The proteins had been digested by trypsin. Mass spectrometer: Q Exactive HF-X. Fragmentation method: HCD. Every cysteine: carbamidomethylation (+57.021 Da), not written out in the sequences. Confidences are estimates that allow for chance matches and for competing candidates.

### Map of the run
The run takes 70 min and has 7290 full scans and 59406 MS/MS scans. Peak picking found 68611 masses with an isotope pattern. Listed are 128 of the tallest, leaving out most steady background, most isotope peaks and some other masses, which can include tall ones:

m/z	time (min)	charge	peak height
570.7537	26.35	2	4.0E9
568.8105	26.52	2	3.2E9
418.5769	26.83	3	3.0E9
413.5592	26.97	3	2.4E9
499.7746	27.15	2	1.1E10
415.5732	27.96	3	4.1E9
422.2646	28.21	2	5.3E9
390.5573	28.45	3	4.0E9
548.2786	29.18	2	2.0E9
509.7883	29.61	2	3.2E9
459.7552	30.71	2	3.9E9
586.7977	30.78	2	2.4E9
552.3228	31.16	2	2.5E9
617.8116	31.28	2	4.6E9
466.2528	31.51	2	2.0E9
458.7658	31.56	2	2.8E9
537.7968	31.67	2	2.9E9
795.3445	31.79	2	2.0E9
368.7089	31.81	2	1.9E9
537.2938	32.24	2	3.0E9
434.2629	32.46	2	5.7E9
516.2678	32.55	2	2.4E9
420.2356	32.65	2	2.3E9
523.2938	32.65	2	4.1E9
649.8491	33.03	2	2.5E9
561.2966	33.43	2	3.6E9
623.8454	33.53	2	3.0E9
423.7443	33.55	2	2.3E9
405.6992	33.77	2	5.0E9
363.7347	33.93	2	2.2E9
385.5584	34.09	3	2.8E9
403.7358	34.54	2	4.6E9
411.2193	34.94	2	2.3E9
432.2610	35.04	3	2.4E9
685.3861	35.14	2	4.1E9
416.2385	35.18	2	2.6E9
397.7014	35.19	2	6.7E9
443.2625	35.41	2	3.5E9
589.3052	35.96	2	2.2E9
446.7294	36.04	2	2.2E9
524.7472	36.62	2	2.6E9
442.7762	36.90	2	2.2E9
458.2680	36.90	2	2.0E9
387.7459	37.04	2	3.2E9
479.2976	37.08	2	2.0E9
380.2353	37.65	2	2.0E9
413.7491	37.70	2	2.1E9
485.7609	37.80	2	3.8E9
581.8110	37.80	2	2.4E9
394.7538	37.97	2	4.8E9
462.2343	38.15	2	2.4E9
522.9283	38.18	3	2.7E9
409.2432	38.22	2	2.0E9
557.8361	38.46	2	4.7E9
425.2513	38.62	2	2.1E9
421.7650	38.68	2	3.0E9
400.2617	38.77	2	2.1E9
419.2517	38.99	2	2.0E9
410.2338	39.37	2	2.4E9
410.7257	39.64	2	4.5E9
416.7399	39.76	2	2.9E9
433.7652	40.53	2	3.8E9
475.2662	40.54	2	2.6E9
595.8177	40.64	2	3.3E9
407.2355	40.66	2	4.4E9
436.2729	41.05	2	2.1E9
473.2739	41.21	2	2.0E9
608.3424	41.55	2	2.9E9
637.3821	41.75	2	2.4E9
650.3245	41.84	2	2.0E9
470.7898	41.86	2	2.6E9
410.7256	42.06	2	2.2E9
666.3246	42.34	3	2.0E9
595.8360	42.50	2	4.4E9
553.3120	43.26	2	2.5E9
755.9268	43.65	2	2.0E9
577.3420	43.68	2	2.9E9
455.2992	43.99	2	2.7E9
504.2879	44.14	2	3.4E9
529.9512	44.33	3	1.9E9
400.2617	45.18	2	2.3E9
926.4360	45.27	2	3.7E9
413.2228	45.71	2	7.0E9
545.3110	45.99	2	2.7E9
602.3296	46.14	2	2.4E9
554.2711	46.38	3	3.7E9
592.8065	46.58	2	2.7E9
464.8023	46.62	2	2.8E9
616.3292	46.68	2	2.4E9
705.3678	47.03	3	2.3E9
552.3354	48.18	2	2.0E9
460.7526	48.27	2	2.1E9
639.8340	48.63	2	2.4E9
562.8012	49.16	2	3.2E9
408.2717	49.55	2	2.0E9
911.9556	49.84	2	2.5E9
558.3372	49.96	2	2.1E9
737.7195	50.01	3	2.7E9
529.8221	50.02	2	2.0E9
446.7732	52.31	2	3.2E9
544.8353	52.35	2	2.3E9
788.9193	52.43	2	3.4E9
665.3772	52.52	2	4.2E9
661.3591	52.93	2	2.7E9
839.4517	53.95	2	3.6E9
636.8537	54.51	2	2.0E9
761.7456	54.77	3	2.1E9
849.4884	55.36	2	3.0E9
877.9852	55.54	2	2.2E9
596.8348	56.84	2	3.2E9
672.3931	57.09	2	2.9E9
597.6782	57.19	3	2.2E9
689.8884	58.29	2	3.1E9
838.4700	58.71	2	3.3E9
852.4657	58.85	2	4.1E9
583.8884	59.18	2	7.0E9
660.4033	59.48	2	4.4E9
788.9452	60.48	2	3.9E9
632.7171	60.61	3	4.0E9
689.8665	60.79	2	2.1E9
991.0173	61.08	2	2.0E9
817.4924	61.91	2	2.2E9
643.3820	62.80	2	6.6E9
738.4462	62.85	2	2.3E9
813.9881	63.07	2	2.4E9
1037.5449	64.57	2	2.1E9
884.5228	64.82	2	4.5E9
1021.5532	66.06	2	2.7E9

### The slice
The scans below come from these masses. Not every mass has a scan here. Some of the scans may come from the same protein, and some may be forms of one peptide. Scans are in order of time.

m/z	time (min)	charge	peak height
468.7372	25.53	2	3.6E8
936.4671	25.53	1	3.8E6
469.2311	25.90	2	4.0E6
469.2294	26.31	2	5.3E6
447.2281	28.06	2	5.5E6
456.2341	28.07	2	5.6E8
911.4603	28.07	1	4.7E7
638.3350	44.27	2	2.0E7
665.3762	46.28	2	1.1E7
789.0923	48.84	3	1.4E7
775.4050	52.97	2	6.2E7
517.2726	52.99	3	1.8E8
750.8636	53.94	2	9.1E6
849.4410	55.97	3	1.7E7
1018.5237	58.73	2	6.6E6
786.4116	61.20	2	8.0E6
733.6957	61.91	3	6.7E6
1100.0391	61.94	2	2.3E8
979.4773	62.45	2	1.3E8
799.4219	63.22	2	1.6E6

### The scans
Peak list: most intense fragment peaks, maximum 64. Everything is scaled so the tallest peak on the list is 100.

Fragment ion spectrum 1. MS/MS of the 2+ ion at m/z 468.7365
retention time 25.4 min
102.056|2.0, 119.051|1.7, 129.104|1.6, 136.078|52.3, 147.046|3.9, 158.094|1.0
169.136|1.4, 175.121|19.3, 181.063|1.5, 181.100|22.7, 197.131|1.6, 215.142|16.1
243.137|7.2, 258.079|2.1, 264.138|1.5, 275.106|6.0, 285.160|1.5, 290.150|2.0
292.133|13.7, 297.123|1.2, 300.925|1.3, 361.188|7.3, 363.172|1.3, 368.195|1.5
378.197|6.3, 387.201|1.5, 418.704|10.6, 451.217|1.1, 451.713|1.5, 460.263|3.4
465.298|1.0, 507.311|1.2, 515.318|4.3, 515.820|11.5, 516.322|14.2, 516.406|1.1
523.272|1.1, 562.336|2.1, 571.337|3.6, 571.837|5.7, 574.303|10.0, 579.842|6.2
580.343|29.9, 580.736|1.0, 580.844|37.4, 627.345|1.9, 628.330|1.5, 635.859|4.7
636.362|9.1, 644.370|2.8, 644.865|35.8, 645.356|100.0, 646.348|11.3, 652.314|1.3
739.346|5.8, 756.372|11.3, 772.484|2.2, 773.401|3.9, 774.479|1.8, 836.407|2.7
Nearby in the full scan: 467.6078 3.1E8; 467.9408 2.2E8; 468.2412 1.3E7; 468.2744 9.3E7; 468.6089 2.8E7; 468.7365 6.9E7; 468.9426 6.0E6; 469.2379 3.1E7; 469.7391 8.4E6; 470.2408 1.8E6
Putative peptide: YQANVADR
Reliability: firm
Source protein: Transketolase (tkt, A0A1D2K664)
Fragment matches:
  136.078 immonium Y
  158.094 y1-NH3
  175.121 y1
  264.138 a2
  275.106 b2-NH3
  285.160 int(ANV)
  290.150 y2
  292.133 b2
  361.188 y3
  363.172 b3
  378.197 y7-H2O++
  387.201 y7++
  460.263 y4
  574.303 y5
  756.372 y7-NH3
  773.401 y7
Likely co-fragmented peptide: VPSEQGYR (2+, m/z 468.24): b2 197.131, y4 523.272, y5 652.314, y6 739.346, y7 836.407

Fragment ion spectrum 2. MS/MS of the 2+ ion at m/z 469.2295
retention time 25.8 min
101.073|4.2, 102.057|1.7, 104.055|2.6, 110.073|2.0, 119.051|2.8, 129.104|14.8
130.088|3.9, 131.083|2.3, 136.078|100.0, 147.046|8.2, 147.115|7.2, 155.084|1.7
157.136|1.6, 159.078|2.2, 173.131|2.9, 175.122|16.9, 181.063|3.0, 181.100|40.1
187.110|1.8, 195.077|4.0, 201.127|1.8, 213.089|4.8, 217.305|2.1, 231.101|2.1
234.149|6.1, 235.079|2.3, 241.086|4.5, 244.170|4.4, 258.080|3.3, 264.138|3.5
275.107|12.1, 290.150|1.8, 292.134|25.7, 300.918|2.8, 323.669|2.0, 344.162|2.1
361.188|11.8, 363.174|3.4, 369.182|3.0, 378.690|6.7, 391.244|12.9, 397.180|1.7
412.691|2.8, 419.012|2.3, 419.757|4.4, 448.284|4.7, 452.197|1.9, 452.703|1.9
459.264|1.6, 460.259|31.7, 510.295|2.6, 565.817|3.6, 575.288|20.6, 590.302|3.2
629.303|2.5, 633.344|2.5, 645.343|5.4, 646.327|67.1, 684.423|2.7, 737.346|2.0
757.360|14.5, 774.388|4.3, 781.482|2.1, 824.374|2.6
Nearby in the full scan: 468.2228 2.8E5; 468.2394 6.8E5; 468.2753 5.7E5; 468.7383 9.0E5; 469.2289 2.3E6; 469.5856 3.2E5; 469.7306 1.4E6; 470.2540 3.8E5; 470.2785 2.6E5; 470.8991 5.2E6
Relative to scan 1, the neutral mass is about 0.99 Da heavier. Shared peaks include scan 1's b2, b3, y1, y2, y3 and y4. Moved by the same mass: that scan's y5 to 575.288, y7 to 774.388.
Putative peptide: YQAN[+0.9840]VADR
Reliability: firm
Source protein: Transketolase (tkt, A0A1D2K664)
Fragment matches:
  101.073 immonium Q
  136.078 immonium Y
  175.122 y1
  264.138 a2
  275.107 b2-NH3
  290.150 y2
  292.134 b2
  323.669 y6++
  344.162 y3-NH3
  361.188 y3
  363.174 b3
  378.690 y7-H2O++
  460.259 y4
  575.288 y5
  629.303 y6-NH3
  646.327 y6
  757.360 y7-NH3
  774.388 y7

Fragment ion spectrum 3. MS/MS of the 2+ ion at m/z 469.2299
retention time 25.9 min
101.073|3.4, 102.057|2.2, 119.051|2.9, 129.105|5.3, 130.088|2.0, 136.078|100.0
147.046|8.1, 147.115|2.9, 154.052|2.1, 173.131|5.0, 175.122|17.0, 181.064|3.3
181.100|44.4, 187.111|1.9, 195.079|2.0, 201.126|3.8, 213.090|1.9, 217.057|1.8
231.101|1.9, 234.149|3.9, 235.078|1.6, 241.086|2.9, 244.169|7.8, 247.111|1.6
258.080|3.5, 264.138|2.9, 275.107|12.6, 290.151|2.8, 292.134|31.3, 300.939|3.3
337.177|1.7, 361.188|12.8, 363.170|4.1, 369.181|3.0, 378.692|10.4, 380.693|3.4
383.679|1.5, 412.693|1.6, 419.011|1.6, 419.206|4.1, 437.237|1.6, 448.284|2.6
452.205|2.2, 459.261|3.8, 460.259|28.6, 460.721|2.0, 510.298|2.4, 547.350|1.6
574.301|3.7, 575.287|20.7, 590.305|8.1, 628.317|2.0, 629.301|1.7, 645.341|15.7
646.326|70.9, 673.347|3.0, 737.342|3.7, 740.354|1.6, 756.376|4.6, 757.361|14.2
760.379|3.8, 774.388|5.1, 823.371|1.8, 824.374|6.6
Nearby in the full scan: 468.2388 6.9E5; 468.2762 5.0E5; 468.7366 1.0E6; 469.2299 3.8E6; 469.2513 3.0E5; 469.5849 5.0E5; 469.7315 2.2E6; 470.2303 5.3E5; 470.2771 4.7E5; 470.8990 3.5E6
Same precursor as scan 2 and at about the same time. Recurring here: that scan's b3, y1, y2, y3, y4, y5, y6 and y7.
Putative peptide: YQAN[+0.9840]VADR
Reliability: firm
Source protein: Transketolase (tkt, A0A1D2K664)
Fragment matches:
  101.073 immonium Q
  136.078 immonium Y
  175.122 y1
  264.138 a2
  275.107 b2-NH3
  290.151 y2
  292.134 b2
  361.188 y3
  363.170 b3
  378.692 y7-H2O++
  460.259 y4
  460.721 precursor-NH3++
  575.287 y5
  628.317 y6-H2O
  629.301 y6-NH3
  646.326 y6
  756.376 y7-H2O
  757.361 y7-NH3
  774.388 y7

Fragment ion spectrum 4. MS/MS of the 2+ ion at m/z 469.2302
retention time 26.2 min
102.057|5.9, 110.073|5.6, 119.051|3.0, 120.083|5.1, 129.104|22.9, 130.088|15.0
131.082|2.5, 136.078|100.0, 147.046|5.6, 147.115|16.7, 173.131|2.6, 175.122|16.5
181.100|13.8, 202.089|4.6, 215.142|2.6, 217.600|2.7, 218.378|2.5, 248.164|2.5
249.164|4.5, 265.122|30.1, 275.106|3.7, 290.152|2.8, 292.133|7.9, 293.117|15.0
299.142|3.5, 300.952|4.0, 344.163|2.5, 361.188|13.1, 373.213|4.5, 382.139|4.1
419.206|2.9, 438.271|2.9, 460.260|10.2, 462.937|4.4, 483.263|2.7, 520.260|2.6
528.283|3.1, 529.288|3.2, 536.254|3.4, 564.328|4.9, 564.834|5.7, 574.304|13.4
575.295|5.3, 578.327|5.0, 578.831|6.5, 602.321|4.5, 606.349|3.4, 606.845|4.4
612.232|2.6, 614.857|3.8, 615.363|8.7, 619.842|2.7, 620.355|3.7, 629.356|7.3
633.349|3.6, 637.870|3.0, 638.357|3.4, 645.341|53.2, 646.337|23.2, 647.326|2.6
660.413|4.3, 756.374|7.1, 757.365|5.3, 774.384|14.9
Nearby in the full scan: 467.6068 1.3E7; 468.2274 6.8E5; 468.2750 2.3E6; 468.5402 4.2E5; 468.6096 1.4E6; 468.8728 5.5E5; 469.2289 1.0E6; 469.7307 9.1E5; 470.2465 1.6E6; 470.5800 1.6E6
Same precursor as scan 3 and at about the same time. A modification may sit on another residue here, which would move the fragments between the two sites. Recurring here: scan 3's y1, y2, y3, y4 and y7.
Putative peptide: YQ[+0.9840]ANVADR
Reliability: firm
Source protein: Transketolase (tkt, A0A1D2K664)
Fragment matches:
  136.078 immonium Y
  175.122 y1
  265.122 a2
  275.106 b2-H2O
  290.152 y2
  293.117 b2
  344.163 y3-NH3
  361.188 y3
  460.260 y4
  574.304 y5
  645.341 y6
  756.374 y7-H2O
  757.365 y7-NH3
  774.384 y7

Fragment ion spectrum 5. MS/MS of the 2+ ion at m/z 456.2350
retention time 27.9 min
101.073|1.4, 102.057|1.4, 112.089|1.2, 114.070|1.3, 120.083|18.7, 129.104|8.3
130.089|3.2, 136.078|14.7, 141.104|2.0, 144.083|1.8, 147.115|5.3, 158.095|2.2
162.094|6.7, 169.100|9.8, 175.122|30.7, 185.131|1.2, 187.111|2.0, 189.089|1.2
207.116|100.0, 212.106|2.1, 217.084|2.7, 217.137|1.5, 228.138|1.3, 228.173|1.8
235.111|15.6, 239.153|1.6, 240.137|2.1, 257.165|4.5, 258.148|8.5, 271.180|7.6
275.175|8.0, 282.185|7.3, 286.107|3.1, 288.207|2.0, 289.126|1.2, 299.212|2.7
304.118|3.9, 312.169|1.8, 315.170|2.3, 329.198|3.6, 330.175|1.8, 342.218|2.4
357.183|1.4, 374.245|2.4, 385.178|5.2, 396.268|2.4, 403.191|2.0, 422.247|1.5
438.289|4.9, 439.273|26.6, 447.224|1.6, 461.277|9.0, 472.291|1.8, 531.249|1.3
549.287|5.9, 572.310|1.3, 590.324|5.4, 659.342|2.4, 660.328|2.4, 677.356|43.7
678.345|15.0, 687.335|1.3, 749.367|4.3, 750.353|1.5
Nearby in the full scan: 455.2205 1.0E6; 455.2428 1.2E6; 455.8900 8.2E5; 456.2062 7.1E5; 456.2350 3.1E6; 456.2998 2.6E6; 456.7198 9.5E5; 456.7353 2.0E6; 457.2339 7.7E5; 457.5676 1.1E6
Putative peptide: SFSESVQK
Reliability: firm
Source protein: Transketolase (tkt, A0A1D2K664)
Fragment matches:
  101.073 immonium Q
  102.057 immonium E
  120.083 immonium F
  129.104 y1-H2O
  130.089 y1-NH3
  147.115 y1
  169.100 int(SV-H2O)
  187.111 int(SV)
  189.089 int(SE-CO)
  207.116 a2
  217.084 int(SE)
  228.138 int(VQ)
  235.111 b2
  257.165 y2-H2O
  258.148 y2-NH3
  275.175 y2
  286.107 int(SES-H2O)
  304.118 int(SES)
  315.170 int(SVQ)
  330.175 y6-H2O++
  374.245 y3
  403.191 int(SESV)
  447.224 precursor-H2O++
  461.277 y4
  572.310 y5-H2O
  590.324 y5
  659.342 y6-H2O
  660.328 y6-NH3
  677.356 y6

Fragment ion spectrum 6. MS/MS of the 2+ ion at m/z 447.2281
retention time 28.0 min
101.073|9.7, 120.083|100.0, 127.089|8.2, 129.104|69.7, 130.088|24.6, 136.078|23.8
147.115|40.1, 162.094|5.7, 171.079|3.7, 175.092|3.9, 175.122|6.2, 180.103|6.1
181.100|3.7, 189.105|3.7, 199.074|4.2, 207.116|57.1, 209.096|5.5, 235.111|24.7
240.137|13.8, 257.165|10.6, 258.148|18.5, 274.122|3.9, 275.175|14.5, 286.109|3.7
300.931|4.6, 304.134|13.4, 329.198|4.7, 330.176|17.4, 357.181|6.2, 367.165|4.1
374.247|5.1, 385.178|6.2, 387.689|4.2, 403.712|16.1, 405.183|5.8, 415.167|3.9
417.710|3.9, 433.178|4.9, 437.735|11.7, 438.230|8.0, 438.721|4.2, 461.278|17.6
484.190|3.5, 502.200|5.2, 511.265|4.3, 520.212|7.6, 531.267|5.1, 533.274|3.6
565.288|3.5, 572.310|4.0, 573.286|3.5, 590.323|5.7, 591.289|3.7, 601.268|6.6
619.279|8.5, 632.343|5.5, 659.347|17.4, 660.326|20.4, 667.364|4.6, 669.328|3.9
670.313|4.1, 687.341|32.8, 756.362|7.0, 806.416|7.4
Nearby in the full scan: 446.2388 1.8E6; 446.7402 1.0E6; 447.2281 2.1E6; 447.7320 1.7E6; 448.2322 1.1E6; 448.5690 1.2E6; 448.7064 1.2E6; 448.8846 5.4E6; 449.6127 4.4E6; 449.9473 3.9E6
Compared with scan 5, the neutral mass is about 18.01 Da lighter. The peaks in common include that scan's b2, y1, y2, y3, y4 and y5. Shifted by that mass: scan 5's y6 to 659.347.
Putative peptide: SFS[-18.0106]ESVQK
Reliability: good
Source protein: Transketolase (tkt, A0A1D2K664)
Fragment matches:
  101.073 immonium Q
  120.083 immonium F
  129.104 y1-H2O
  130.088 y1-NH3
  147.115 y1
  171.079 int(S[-18.0106]E-CO)
  199.074 int(S[-18.0106]E)
  207.116 a2
  235.111 b2
  257.165 y2-H2O
  258.148 y2-NH3
  275.175 y2
  286.109 int(S[-18.0106]ES)
  304.134 b3
  330.176 y6++
  374.247 y3
  385.178 int(S[-18.0106]ESV)
  403.712 y7++
  405.183 a4
  415.167 b4-H2O
  433.178 b4
  461.278 y4
  502.200 b5-H2O
  520.212 b5
  572.310 y5-H2O
  590.323 y5
  591.289 a6
  601.268 b6-H2O
  619.279 b6
  659.347 y6
  806.416 y7

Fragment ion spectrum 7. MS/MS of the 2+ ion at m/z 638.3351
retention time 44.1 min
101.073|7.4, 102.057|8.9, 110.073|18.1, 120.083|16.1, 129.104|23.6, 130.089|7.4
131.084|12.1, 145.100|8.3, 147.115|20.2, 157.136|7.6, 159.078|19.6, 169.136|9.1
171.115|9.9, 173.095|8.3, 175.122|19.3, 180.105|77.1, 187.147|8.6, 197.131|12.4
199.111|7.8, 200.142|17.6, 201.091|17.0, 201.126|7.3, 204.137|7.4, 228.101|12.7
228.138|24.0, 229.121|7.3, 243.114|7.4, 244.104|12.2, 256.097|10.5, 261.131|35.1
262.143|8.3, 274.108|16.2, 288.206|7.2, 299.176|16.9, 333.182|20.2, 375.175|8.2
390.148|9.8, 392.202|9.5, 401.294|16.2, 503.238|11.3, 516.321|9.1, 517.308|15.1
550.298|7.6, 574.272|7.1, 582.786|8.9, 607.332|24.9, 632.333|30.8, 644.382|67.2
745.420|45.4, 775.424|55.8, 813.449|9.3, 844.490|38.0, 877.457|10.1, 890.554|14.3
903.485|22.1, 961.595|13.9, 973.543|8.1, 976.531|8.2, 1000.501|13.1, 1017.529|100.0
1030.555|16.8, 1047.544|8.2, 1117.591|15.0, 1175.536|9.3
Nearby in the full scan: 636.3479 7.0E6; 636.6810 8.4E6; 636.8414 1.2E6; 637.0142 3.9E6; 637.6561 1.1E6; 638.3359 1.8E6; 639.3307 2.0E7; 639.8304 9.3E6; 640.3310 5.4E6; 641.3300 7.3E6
Putative peptide: ASSGEVIN[+0.9840]AIADK
Reliability: firm
Source protein: Transketolase (tkt, A0A1D2K664)
Fragment matches:
  102.057 immonium E
  129.104 y1-H2O
  130.089 y1-NH3
  131.084 a2
  147.115 y1
  159.078 b2
  228.101 b3-H2O
  256.097 int(SGE-H2O)
  262.143 y2
  274.108 int(SGE)
  333.182 y3
  517.308 y5
  550.298 y11-H2O++
  632.333 y6
  745.420 y7
  844.490 y8
  973.543 y9
  1030.555 y10
  1117.591 y11

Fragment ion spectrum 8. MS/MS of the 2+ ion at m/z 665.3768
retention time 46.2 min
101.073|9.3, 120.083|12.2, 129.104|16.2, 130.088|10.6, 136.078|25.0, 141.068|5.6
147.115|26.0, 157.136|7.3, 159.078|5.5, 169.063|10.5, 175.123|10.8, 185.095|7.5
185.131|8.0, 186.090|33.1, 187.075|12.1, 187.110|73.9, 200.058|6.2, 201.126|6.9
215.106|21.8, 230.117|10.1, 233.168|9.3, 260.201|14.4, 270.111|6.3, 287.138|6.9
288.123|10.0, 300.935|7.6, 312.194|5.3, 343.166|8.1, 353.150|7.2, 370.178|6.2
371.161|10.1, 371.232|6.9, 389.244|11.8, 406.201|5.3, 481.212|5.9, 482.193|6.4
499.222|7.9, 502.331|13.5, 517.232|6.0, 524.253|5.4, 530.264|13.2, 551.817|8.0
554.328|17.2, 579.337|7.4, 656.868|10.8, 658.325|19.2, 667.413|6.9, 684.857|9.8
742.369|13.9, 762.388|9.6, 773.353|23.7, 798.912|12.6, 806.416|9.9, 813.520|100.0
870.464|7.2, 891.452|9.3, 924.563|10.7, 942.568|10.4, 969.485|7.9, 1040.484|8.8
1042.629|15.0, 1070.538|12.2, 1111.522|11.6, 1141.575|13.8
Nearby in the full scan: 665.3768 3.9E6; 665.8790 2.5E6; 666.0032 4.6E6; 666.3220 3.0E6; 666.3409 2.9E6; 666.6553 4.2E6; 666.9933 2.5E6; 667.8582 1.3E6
Putative peptide: AN[+0.9840]TTQPTIIEIK
Reliability: good
Source protein: Transketolase (tkt, A0A1D2K664)
Fragment matches:
  101.073 immonium Q
  129.104 y1-H2O
  130.088 y1-NH3
  147.115 y1
  159.078 a2
  169.063 b2-H2O
  187.075 b2
  260.201 y2
  270.111 b3-H2O
  288.123 b3
  312.194 int(PTI)
  371.161 b4-H2O
  371.232 y3-H2O
  389.244 y3
  499.222 b5-H2O
  502.331 y4
  517.232 b5
  554.328 int(PTIIE)
  656.868 precursor-NH3++
  667.413 int(PTIIEI)
  813.520 y7
  1042.629 y9

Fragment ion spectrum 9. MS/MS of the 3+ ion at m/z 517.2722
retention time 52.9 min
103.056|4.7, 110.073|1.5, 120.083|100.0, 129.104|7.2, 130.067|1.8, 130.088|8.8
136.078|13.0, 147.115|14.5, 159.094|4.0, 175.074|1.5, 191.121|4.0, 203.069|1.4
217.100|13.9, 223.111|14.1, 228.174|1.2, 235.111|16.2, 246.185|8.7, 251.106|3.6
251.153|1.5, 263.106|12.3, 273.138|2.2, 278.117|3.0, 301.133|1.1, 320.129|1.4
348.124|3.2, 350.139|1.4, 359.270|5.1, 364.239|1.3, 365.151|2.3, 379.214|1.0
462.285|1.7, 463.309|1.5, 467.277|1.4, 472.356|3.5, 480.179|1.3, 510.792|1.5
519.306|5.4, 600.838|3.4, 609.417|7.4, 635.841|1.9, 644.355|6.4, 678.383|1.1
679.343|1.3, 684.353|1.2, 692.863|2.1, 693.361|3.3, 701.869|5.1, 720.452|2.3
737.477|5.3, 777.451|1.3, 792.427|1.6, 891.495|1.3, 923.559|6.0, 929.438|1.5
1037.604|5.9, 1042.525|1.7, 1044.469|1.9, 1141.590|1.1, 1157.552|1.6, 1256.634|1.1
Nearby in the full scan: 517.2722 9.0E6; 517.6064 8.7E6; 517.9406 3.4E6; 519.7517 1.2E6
Putative peptide: FDSYNWQHLLVK
Reliability: firm
Source protein: Transketolase (tkt, A0A1D2K664)
Fragment matches:
  110.073 immonium H
  120.083 immonium F
  129.104 y1-H2O
  130.088 y1-NH3
  136.078 immonium Y
  147.115 y1
  159.094 immonium W
  175.074 int(DS-CO)
  203.069 int(DS)
  223.111 int(SY-CO)
  228.174 y2-H2O
  235.111 a2
  246.185 y2
  251.106 int(SY)
  251.153 int(HL)
  263.106 b2
  273.138 int(NW-CO)
  278.117 int(YN)
  301.133 int(NW)
  350.139 b3
  359.270 y3
  364.239 int(HLL)
  365.151 int(SYN)
  379.214 int(QHL)
  462.285 y7++
  463.309 int(HLLV)
  472.356 y4
  480.179 int(DSYN)
  510.792 y8-NH3++
  519.306 y8++
  600.838 y9++
  609.417 y5
  635.841 y10-NH3++
  644.355 y10++
  692.863 y11-H2O++
  693.361 y11-NH3++
  701.869 y11++
  720.452 y6-NH3
  737.477 y6
  923.559 y7
  1037.604 y8

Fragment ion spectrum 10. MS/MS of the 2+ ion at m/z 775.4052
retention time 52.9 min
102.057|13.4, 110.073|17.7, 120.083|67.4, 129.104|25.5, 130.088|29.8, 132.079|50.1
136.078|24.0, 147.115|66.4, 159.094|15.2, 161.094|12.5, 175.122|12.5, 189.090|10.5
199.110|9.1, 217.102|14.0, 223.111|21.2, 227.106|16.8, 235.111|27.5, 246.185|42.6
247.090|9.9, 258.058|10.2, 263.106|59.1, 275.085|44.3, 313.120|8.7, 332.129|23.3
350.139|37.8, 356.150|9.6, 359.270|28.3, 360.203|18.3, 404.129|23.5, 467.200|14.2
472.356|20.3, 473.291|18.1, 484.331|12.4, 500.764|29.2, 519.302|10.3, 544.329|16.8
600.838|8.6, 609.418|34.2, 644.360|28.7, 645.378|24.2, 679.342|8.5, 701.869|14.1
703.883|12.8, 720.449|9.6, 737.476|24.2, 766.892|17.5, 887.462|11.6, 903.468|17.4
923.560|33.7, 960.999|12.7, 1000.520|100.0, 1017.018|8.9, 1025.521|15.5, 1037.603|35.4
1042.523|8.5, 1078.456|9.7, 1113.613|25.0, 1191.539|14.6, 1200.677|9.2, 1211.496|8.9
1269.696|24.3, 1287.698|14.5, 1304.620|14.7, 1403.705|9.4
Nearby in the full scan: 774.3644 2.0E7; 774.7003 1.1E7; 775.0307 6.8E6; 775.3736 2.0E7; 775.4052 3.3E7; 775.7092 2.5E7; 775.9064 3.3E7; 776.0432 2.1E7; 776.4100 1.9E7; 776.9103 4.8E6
The same neutral mass as scan 9, in a different charge state and at about the same time. The peaks in common include that scan's y5, y6, y7, y8, y8++, y9++, y10++ and y11++.
Putative peptide: FDSYNWQHLLVK
Reliability: firm
Source protein: Transketolase (tkt, A0A1D2K664)
Fragment matches:
  110.073 immonium H
  120.083 immonium F
  129.104 y1-H2O
  130.088 y1-NH3
  136.078 immonium Y
  147.115 y1
  159.094 immonium W
  235.111 a2
  246.185 y2
  263.106 b2
  332.129 b3-H2O
  350.139 b3
  359.270 y3
  472.356 y4
  519.302 y8++
  600.838 y9++
  609.418 y5
  644.360 y10++
  701.869 y11++
  720.449 y6-NH3
  737.476 y6
  766.892 precursor-NH3++
  923.560 y7
  1037.603 y8
  1078.456 b8
  1191.539 b9
  1200.677 y9
  1269.696 y10-H2O
  1287.698 y10
  1304.620 b10
  1403.705 b11
Likely co-fragmented peptide: NCEFYGFHGVLPEETALGQR (3+, m/z 775.38): y1 175.122, b2 275.085, y3 360.203, b3 404.129, y4 473.291, y5 544.329, y6 645.378, y8 903.468, y9 1000.520

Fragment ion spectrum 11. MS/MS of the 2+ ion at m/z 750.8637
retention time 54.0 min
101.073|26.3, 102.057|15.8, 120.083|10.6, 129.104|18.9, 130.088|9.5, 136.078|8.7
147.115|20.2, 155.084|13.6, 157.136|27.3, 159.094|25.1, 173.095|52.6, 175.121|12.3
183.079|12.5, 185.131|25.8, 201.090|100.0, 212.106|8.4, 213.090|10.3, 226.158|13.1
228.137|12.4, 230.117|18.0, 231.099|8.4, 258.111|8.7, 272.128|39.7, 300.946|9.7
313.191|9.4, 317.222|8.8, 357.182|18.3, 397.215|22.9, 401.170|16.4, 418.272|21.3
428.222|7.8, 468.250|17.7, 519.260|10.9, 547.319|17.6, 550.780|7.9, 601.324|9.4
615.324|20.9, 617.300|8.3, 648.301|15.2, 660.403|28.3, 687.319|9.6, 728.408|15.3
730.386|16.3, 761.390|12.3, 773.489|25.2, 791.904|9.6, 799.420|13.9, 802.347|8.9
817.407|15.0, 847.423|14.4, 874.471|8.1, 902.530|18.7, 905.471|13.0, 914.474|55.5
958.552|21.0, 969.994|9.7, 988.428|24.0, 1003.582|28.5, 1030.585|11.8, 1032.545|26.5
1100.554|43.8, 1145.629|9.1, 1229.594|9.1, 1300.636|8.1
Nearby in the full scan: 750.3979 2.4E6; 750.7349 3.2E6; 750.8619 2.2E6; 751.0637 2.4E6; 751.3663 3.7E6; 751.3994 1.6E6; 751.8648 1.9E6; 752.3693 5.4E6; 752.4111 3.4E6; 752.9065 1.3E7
Putative peptide: AEAEWN[+0.9840]ALFASYK
Reliability: firm
Source protein: Transketolase (tkt, A0A1D2K664)
Fragment matches:
  102.057 immonium E
  120.083 immonium F
  129.104 y1-H2O
  130.088 y1-NH3
  136.078 immonium Y
  147.115 y1
  157.136 int(AL-CO)
  159.094 immonium W
  173.095 a2
  183.079 b2-H2O
  185.131 int(AL)
  201.090 b2
  272.128 b3
  397.215 y3
  401.170 b4
  468.250 y4
  550.780 y9++
  615.324 y5
  728.408 y6
  914.474 y8
  1100.554 y9
  1229.594 y10
  1300.636 y11

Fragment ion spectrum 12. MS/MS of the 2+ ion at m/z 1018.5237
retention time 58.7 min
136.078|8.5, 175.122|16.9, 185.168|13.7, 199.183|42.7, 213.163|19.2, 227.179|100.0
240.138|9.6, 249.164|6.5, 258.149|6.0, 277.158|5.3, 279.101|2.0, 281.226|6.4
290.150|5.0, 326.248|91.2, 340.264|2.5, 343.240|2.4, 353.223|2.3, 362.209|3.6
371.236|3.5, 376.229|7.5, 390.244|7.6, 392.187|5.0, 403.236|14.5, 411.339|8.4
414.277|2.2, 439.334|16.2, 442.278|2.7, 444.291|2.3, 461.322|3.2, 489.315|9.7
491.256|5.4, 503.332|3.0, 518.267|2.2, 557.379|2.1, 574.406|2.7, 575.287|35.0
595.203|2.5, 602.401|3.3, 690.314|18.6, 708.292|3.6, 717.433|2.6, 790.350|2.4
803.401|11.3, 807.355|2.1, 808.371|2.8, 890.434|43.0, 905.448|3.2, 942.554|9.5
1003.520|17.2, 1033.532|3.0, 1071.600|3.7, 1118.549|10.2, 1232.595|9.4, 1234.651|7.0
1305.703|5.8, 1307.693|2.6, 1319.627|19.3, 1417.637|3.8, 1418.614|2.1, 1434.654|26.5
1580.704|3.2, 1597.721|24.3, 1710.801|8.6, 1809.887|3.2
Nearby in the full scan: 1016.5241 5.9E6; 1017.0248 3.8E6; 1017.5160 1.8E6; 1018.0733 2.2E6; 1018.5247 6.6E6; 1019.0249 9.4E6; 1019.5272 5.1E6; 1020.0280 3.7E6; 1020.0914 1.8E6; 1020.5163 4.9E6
Putative peptide: LIVLYDSNDISLDGDLDR
Reliability: firm
Source protein: Transketolase (tkt, A0A1D2K664)
Fragment matches:
  136.078 immonium Y
  175.122 y1
  185.168 int(IV-CO)
  199.183 a2
  213.163 int(IV)
  227.179 b2
  249.164 int(LY-CO)
  277.158 int(LY)
  279.101 int(YD)
  290.150 y2
  326.248 b3
  376.229 int(VLY)
  392.187 int(LYD)
  403.236 y3
  411.339 a4
  439.334 b4
  489.315 int(IVLY)
  491.256 int(VLYD)
  518.267 y4
  574.406 a5
  575.287 y5
  602.401 b5
  690.314 y6
  717.433 b6
  803.401 y7
  890.434 y8
  905.448 y16++
  1003.520 y9
  1033.532 b9
  1118.549 y10
  1232.595 y11
  1319.627 y12
  1417.637 y13-NH3
  1434.654 y13
  1580.704 y14-NH3
  1597.721 y14
  1710.801 y15
  1809.887 y16

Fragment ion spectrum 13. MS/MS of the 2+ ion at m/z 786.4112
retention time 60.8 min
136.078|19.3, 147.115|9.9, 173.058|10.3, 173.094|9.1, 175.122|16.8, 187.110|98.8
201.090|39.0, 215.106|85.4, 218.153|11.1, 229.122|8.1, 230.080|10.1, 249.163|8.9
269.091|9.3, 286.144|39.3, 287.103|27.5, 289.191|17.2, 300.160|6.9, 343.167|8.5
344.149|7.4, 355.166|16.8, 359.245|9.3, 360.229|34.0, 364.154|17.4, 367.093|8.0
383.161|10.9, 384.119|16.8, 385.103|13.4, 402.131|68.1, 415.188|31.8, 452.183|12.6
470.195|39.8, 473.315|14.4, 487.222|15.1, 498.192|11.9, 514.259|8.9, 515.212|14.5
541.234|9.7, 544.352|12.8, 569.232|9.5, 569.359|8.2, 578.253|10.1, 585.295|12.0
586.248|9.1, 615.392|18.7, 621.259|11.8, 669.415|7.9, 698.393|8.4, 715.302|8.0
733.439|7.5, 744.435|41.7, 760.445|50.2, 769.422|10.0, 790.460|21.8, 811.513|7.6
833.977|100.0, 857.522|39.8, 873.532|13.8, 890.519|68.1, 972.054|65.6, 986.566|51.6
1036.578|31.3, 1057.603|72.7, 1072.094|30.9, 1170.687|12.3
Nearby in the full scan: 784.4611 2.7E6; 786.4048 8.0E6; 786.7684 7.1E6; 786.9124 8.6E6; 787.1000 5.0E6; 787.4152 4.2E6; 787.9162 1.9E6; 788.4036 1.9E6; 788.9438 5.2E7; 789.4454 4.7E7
Putative peptide: DGNDLAEIEAAIAAAK
Reliability: firm
Source protein: Transketolase (tkt, A0A1D2K664)
Fragment matches:
  147.115 y1
  173.058 b2
  218.153 y2
  269.091 b3-H2O
  287.103 b3
  289.191 y3
  300.160 int(DLA)
  343.167 int(NDL)
  360.229 y4
  384.119 b4-H2O
  385.103 b4-NH3
  402.131 b4
  473.315 y5
  487.222 a5
  498.192 b5-NH3
  515.212 b5
  544.352 y6
  569.232 b6-NH3
  615.392 y7
  715.302 b7
  744.435 y8
  857.522 y9
  986.566 y10
  1057.603 y11
  1170.687 y12

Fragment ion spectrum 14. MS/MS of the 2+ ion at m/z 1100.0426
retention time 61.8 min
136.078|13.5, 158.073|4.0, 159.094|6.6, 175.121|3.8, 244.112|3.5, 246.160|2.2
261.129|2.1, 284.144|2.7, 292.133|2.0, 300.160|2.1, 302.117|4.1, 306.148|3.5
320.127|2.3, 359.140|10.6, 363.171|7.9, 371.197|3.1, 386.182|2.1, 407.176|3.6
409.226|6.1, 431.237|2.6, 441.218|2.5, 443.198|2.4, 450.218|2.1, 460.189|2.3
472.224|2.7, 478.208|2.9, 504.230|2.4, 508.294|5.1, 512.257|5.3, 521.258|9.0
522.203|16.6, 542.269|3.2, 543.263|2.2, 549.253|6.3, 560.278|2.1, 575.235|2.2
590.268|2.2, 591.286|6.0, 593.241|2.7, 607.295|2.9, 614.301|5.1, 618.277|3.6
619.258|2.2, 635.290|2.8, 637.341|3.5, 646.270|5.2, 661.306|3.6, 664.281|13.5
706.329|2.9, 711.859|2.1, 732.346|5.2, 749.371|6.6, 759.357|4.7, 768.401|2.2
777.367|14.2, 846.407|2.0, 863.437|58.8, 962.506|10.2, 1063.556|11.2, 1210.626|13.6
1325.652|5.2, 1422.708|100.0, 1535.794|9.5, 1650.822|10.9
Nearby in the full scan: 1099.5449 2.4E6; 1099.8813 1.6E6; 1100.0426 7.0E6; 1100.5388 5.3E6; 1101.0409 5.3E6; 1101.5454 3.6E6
Putative peptide: AAYGWDLPDFTVPEEVYAR
Reliability: firm
Source protein: Transketolase (tkt, A0A1D2K664)
Fragment matches:
  136.078 immonium Y
  159.094 immonium W
  175.121 y1
  244.112 int(GW)
  246.160 y2
  292.133 int(AYG)
  302.117 int(WD)
  306.148 b3
  359.140 int(GWD)
  363.171 b4
  407.176 int(YGW)
  409.226 y3
  472.224 int(GWDL)
  508.294 y4
  512.257 int(WDLP)
  521.258 a5
  522.203 int(YGWD)
  549.253 b5
  560.278 int(PDFTV)
  637.341 y5
  646.270 b6-H2O
  664.281 b6
  711.859 y12++
  749.371 a7
  759.357 b7-H2O
  768.401 y13++
  777.367 b7
  846.407 y7-NH3
  863.437 y7
  962.506 y8
  1063.556 y9
  1210.626 y10
  1325.652 y11
  1422.708 y12
  1535.794 y13
  1650.822 y14

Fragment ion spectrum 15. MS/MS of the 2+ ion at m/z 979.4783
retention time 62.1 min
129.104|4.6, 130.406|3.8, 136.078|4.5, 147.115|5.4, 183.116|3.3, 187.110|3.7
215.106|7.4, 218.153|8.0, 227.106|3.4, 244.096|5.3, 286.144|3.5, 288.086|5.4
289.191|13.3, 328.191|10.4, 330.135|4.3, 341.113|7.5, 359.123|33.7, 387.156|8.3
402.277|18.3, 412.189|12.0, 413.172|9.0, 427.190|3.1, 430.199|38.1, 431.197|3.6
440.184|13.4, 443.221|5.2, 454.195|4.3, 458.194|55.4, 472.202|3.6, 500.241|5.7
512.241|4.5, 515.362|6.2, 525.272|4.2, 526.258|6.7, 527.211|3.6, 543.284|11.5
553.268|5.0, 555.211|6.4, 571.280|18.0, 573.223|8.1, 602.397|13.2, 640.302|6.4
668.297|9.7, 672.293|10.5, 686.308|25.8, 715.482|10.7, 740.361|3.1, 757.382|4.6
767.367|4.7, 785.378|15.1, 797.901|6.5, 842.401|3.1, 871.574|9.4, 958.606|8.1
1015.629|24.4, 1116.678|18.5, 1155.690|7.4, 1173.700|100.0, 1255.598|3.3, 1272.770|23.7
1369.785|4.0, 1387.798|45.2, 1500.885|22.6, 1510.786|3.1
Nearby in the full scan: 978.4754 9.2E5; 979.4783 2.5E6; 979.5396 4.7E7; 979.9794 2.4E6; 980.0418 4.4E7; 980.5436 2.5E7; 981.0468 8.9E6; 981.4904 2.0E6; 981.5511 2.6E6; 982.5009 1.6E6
Putative peptide: AEYPELAQQFVDSFEGK
Reliability: tentative
Source protein: Transketolase (tkt, A0A1D2K664), if the peptide is right
Fragment matches:
  136.078 immonium Y
  147.115 y1
  187.110 y2-NH3
  740.361 y13-H2O++
  797.901 y14++
  1255.598 y11

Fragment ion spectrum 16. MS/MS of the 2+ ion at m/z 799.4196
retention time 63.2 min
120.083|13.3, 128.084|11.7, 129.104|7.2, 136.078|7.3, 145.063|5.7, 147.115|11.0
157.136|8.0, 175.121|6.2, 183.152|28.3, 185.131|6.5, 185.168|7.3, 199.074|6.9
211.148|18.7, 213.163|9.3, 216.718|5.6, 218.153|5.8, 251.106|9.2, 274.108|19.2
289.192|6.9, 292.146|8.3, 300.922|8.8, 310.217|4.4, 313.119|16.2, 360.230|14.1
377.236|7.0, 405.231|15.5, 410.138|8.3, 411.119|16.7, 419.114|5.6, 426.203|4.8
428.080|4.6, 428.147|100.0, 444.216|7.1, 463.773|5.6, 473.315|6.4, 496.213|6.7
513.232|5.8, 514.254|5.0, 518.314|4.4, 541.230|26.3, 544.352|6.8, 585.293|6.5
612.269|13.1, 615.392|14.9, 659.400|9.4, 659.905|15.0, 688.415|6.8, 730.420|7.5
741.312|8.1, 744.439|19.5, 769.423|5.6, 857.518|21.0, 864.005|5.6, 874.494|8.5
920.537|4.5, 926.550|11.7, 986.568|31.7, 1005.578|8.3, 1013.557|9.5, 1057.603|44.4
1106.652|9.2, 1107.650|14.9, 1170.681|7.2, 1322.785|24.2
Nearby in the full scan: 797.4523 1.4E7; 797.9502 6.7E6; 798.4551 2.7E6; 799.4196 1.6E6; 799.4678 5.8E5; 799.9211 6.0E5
Compared with scan 13, the neutral mass is about 26.02 Da heavier. Shared peaks include scan 13's y5, y6, y7, y8, y9, y10, y11 and y12. Shifted by that mass: scan 13's b2 to 199.074, b3 to 313.119, b4 to 428.147, b5 to 541.230, b7 to 741.312.
Putative peptide: [+26.0157]-DGNDLAEIEAAIAAAK
Reliability: good
Source protein: Transketolase (tkt, A0A1D2K664)
Fragment matches:
  129.104 y1-H2O
  147.115 y1
  157.136 int(LA-CO)
  185.131 int(LA)
  199.074 b2
  218.153 y2
  289.192 y3
  313.119 b3
  360.230 y4
  410.138 b4-H2O
  411.119 b4-NH3
  428.147 b4
  473.315 y5
  541.230 b5
  544.352 y6
  612.269 b6
  615.392 y7
  741.312 b7
  744.439 y8
  857.518 y9
  986.568 y10
  1057.603 y11
  1170.681 y12

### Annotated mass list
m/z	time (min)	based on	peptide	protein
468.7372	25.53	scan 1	YQANVADR	tkt
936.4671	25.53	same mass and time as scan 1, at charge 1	YQANVADR	tkt
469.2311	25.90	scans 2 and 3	YQAN[+0.9840]VADR	tkt
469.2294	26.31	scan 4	YQ[+0.9840]ANVADR	tkt
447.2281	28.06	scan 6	SFS[-18.0106]ESVQK	tkt
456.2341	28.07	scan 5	SFSESVQK	tkt
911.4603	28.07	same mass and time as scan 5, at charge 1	SFSESVQK	tkt
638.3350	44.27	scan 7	ASSGEVIN[+0.9840]AIADK	tkt
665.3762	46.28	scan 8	AN[+0.9840]TTQPTIIEIK	tkt
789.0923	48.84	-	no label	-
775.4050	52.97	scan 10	FDSYNWQHLLVK	tkt
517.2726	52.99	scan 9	FDSYNWQHLLVK	tkt
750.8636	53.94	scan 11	AEAEWN[+0.9840]ALFASYK	tkt
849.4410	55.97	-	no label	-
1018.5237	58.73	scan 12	LIVLYDSNDISLDGDLDR	tkt
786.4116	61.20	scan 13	DGNDLAEIEAAIAAAK	tkt
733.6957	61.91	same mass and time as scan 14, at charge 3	AAYGWDLPDFTVPEEVYAR	tkt
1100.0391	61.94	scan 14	AAYGWDLPDFTVPEEVYAR	tkt
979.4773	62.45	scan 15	AEYPELAQQFVDSFEGK (uncertain)	tkt, if the peptide is right
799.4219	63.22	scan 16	[+26.0157]-DGNDLAEIEAAIAAAK	tkt

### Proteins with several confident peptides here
- Scans 1, 2, 3, 4, 5, 6, 7, 8, 9, 10, 11, 12, 13, 14 and 16: 9 peptides of Transketolase (tkt, A0A1D2K664). These scans cover residues 180-205, 207-246, 276-302, 306-318 and 357-369 of its 663 residues. Scan 15 may belong here too.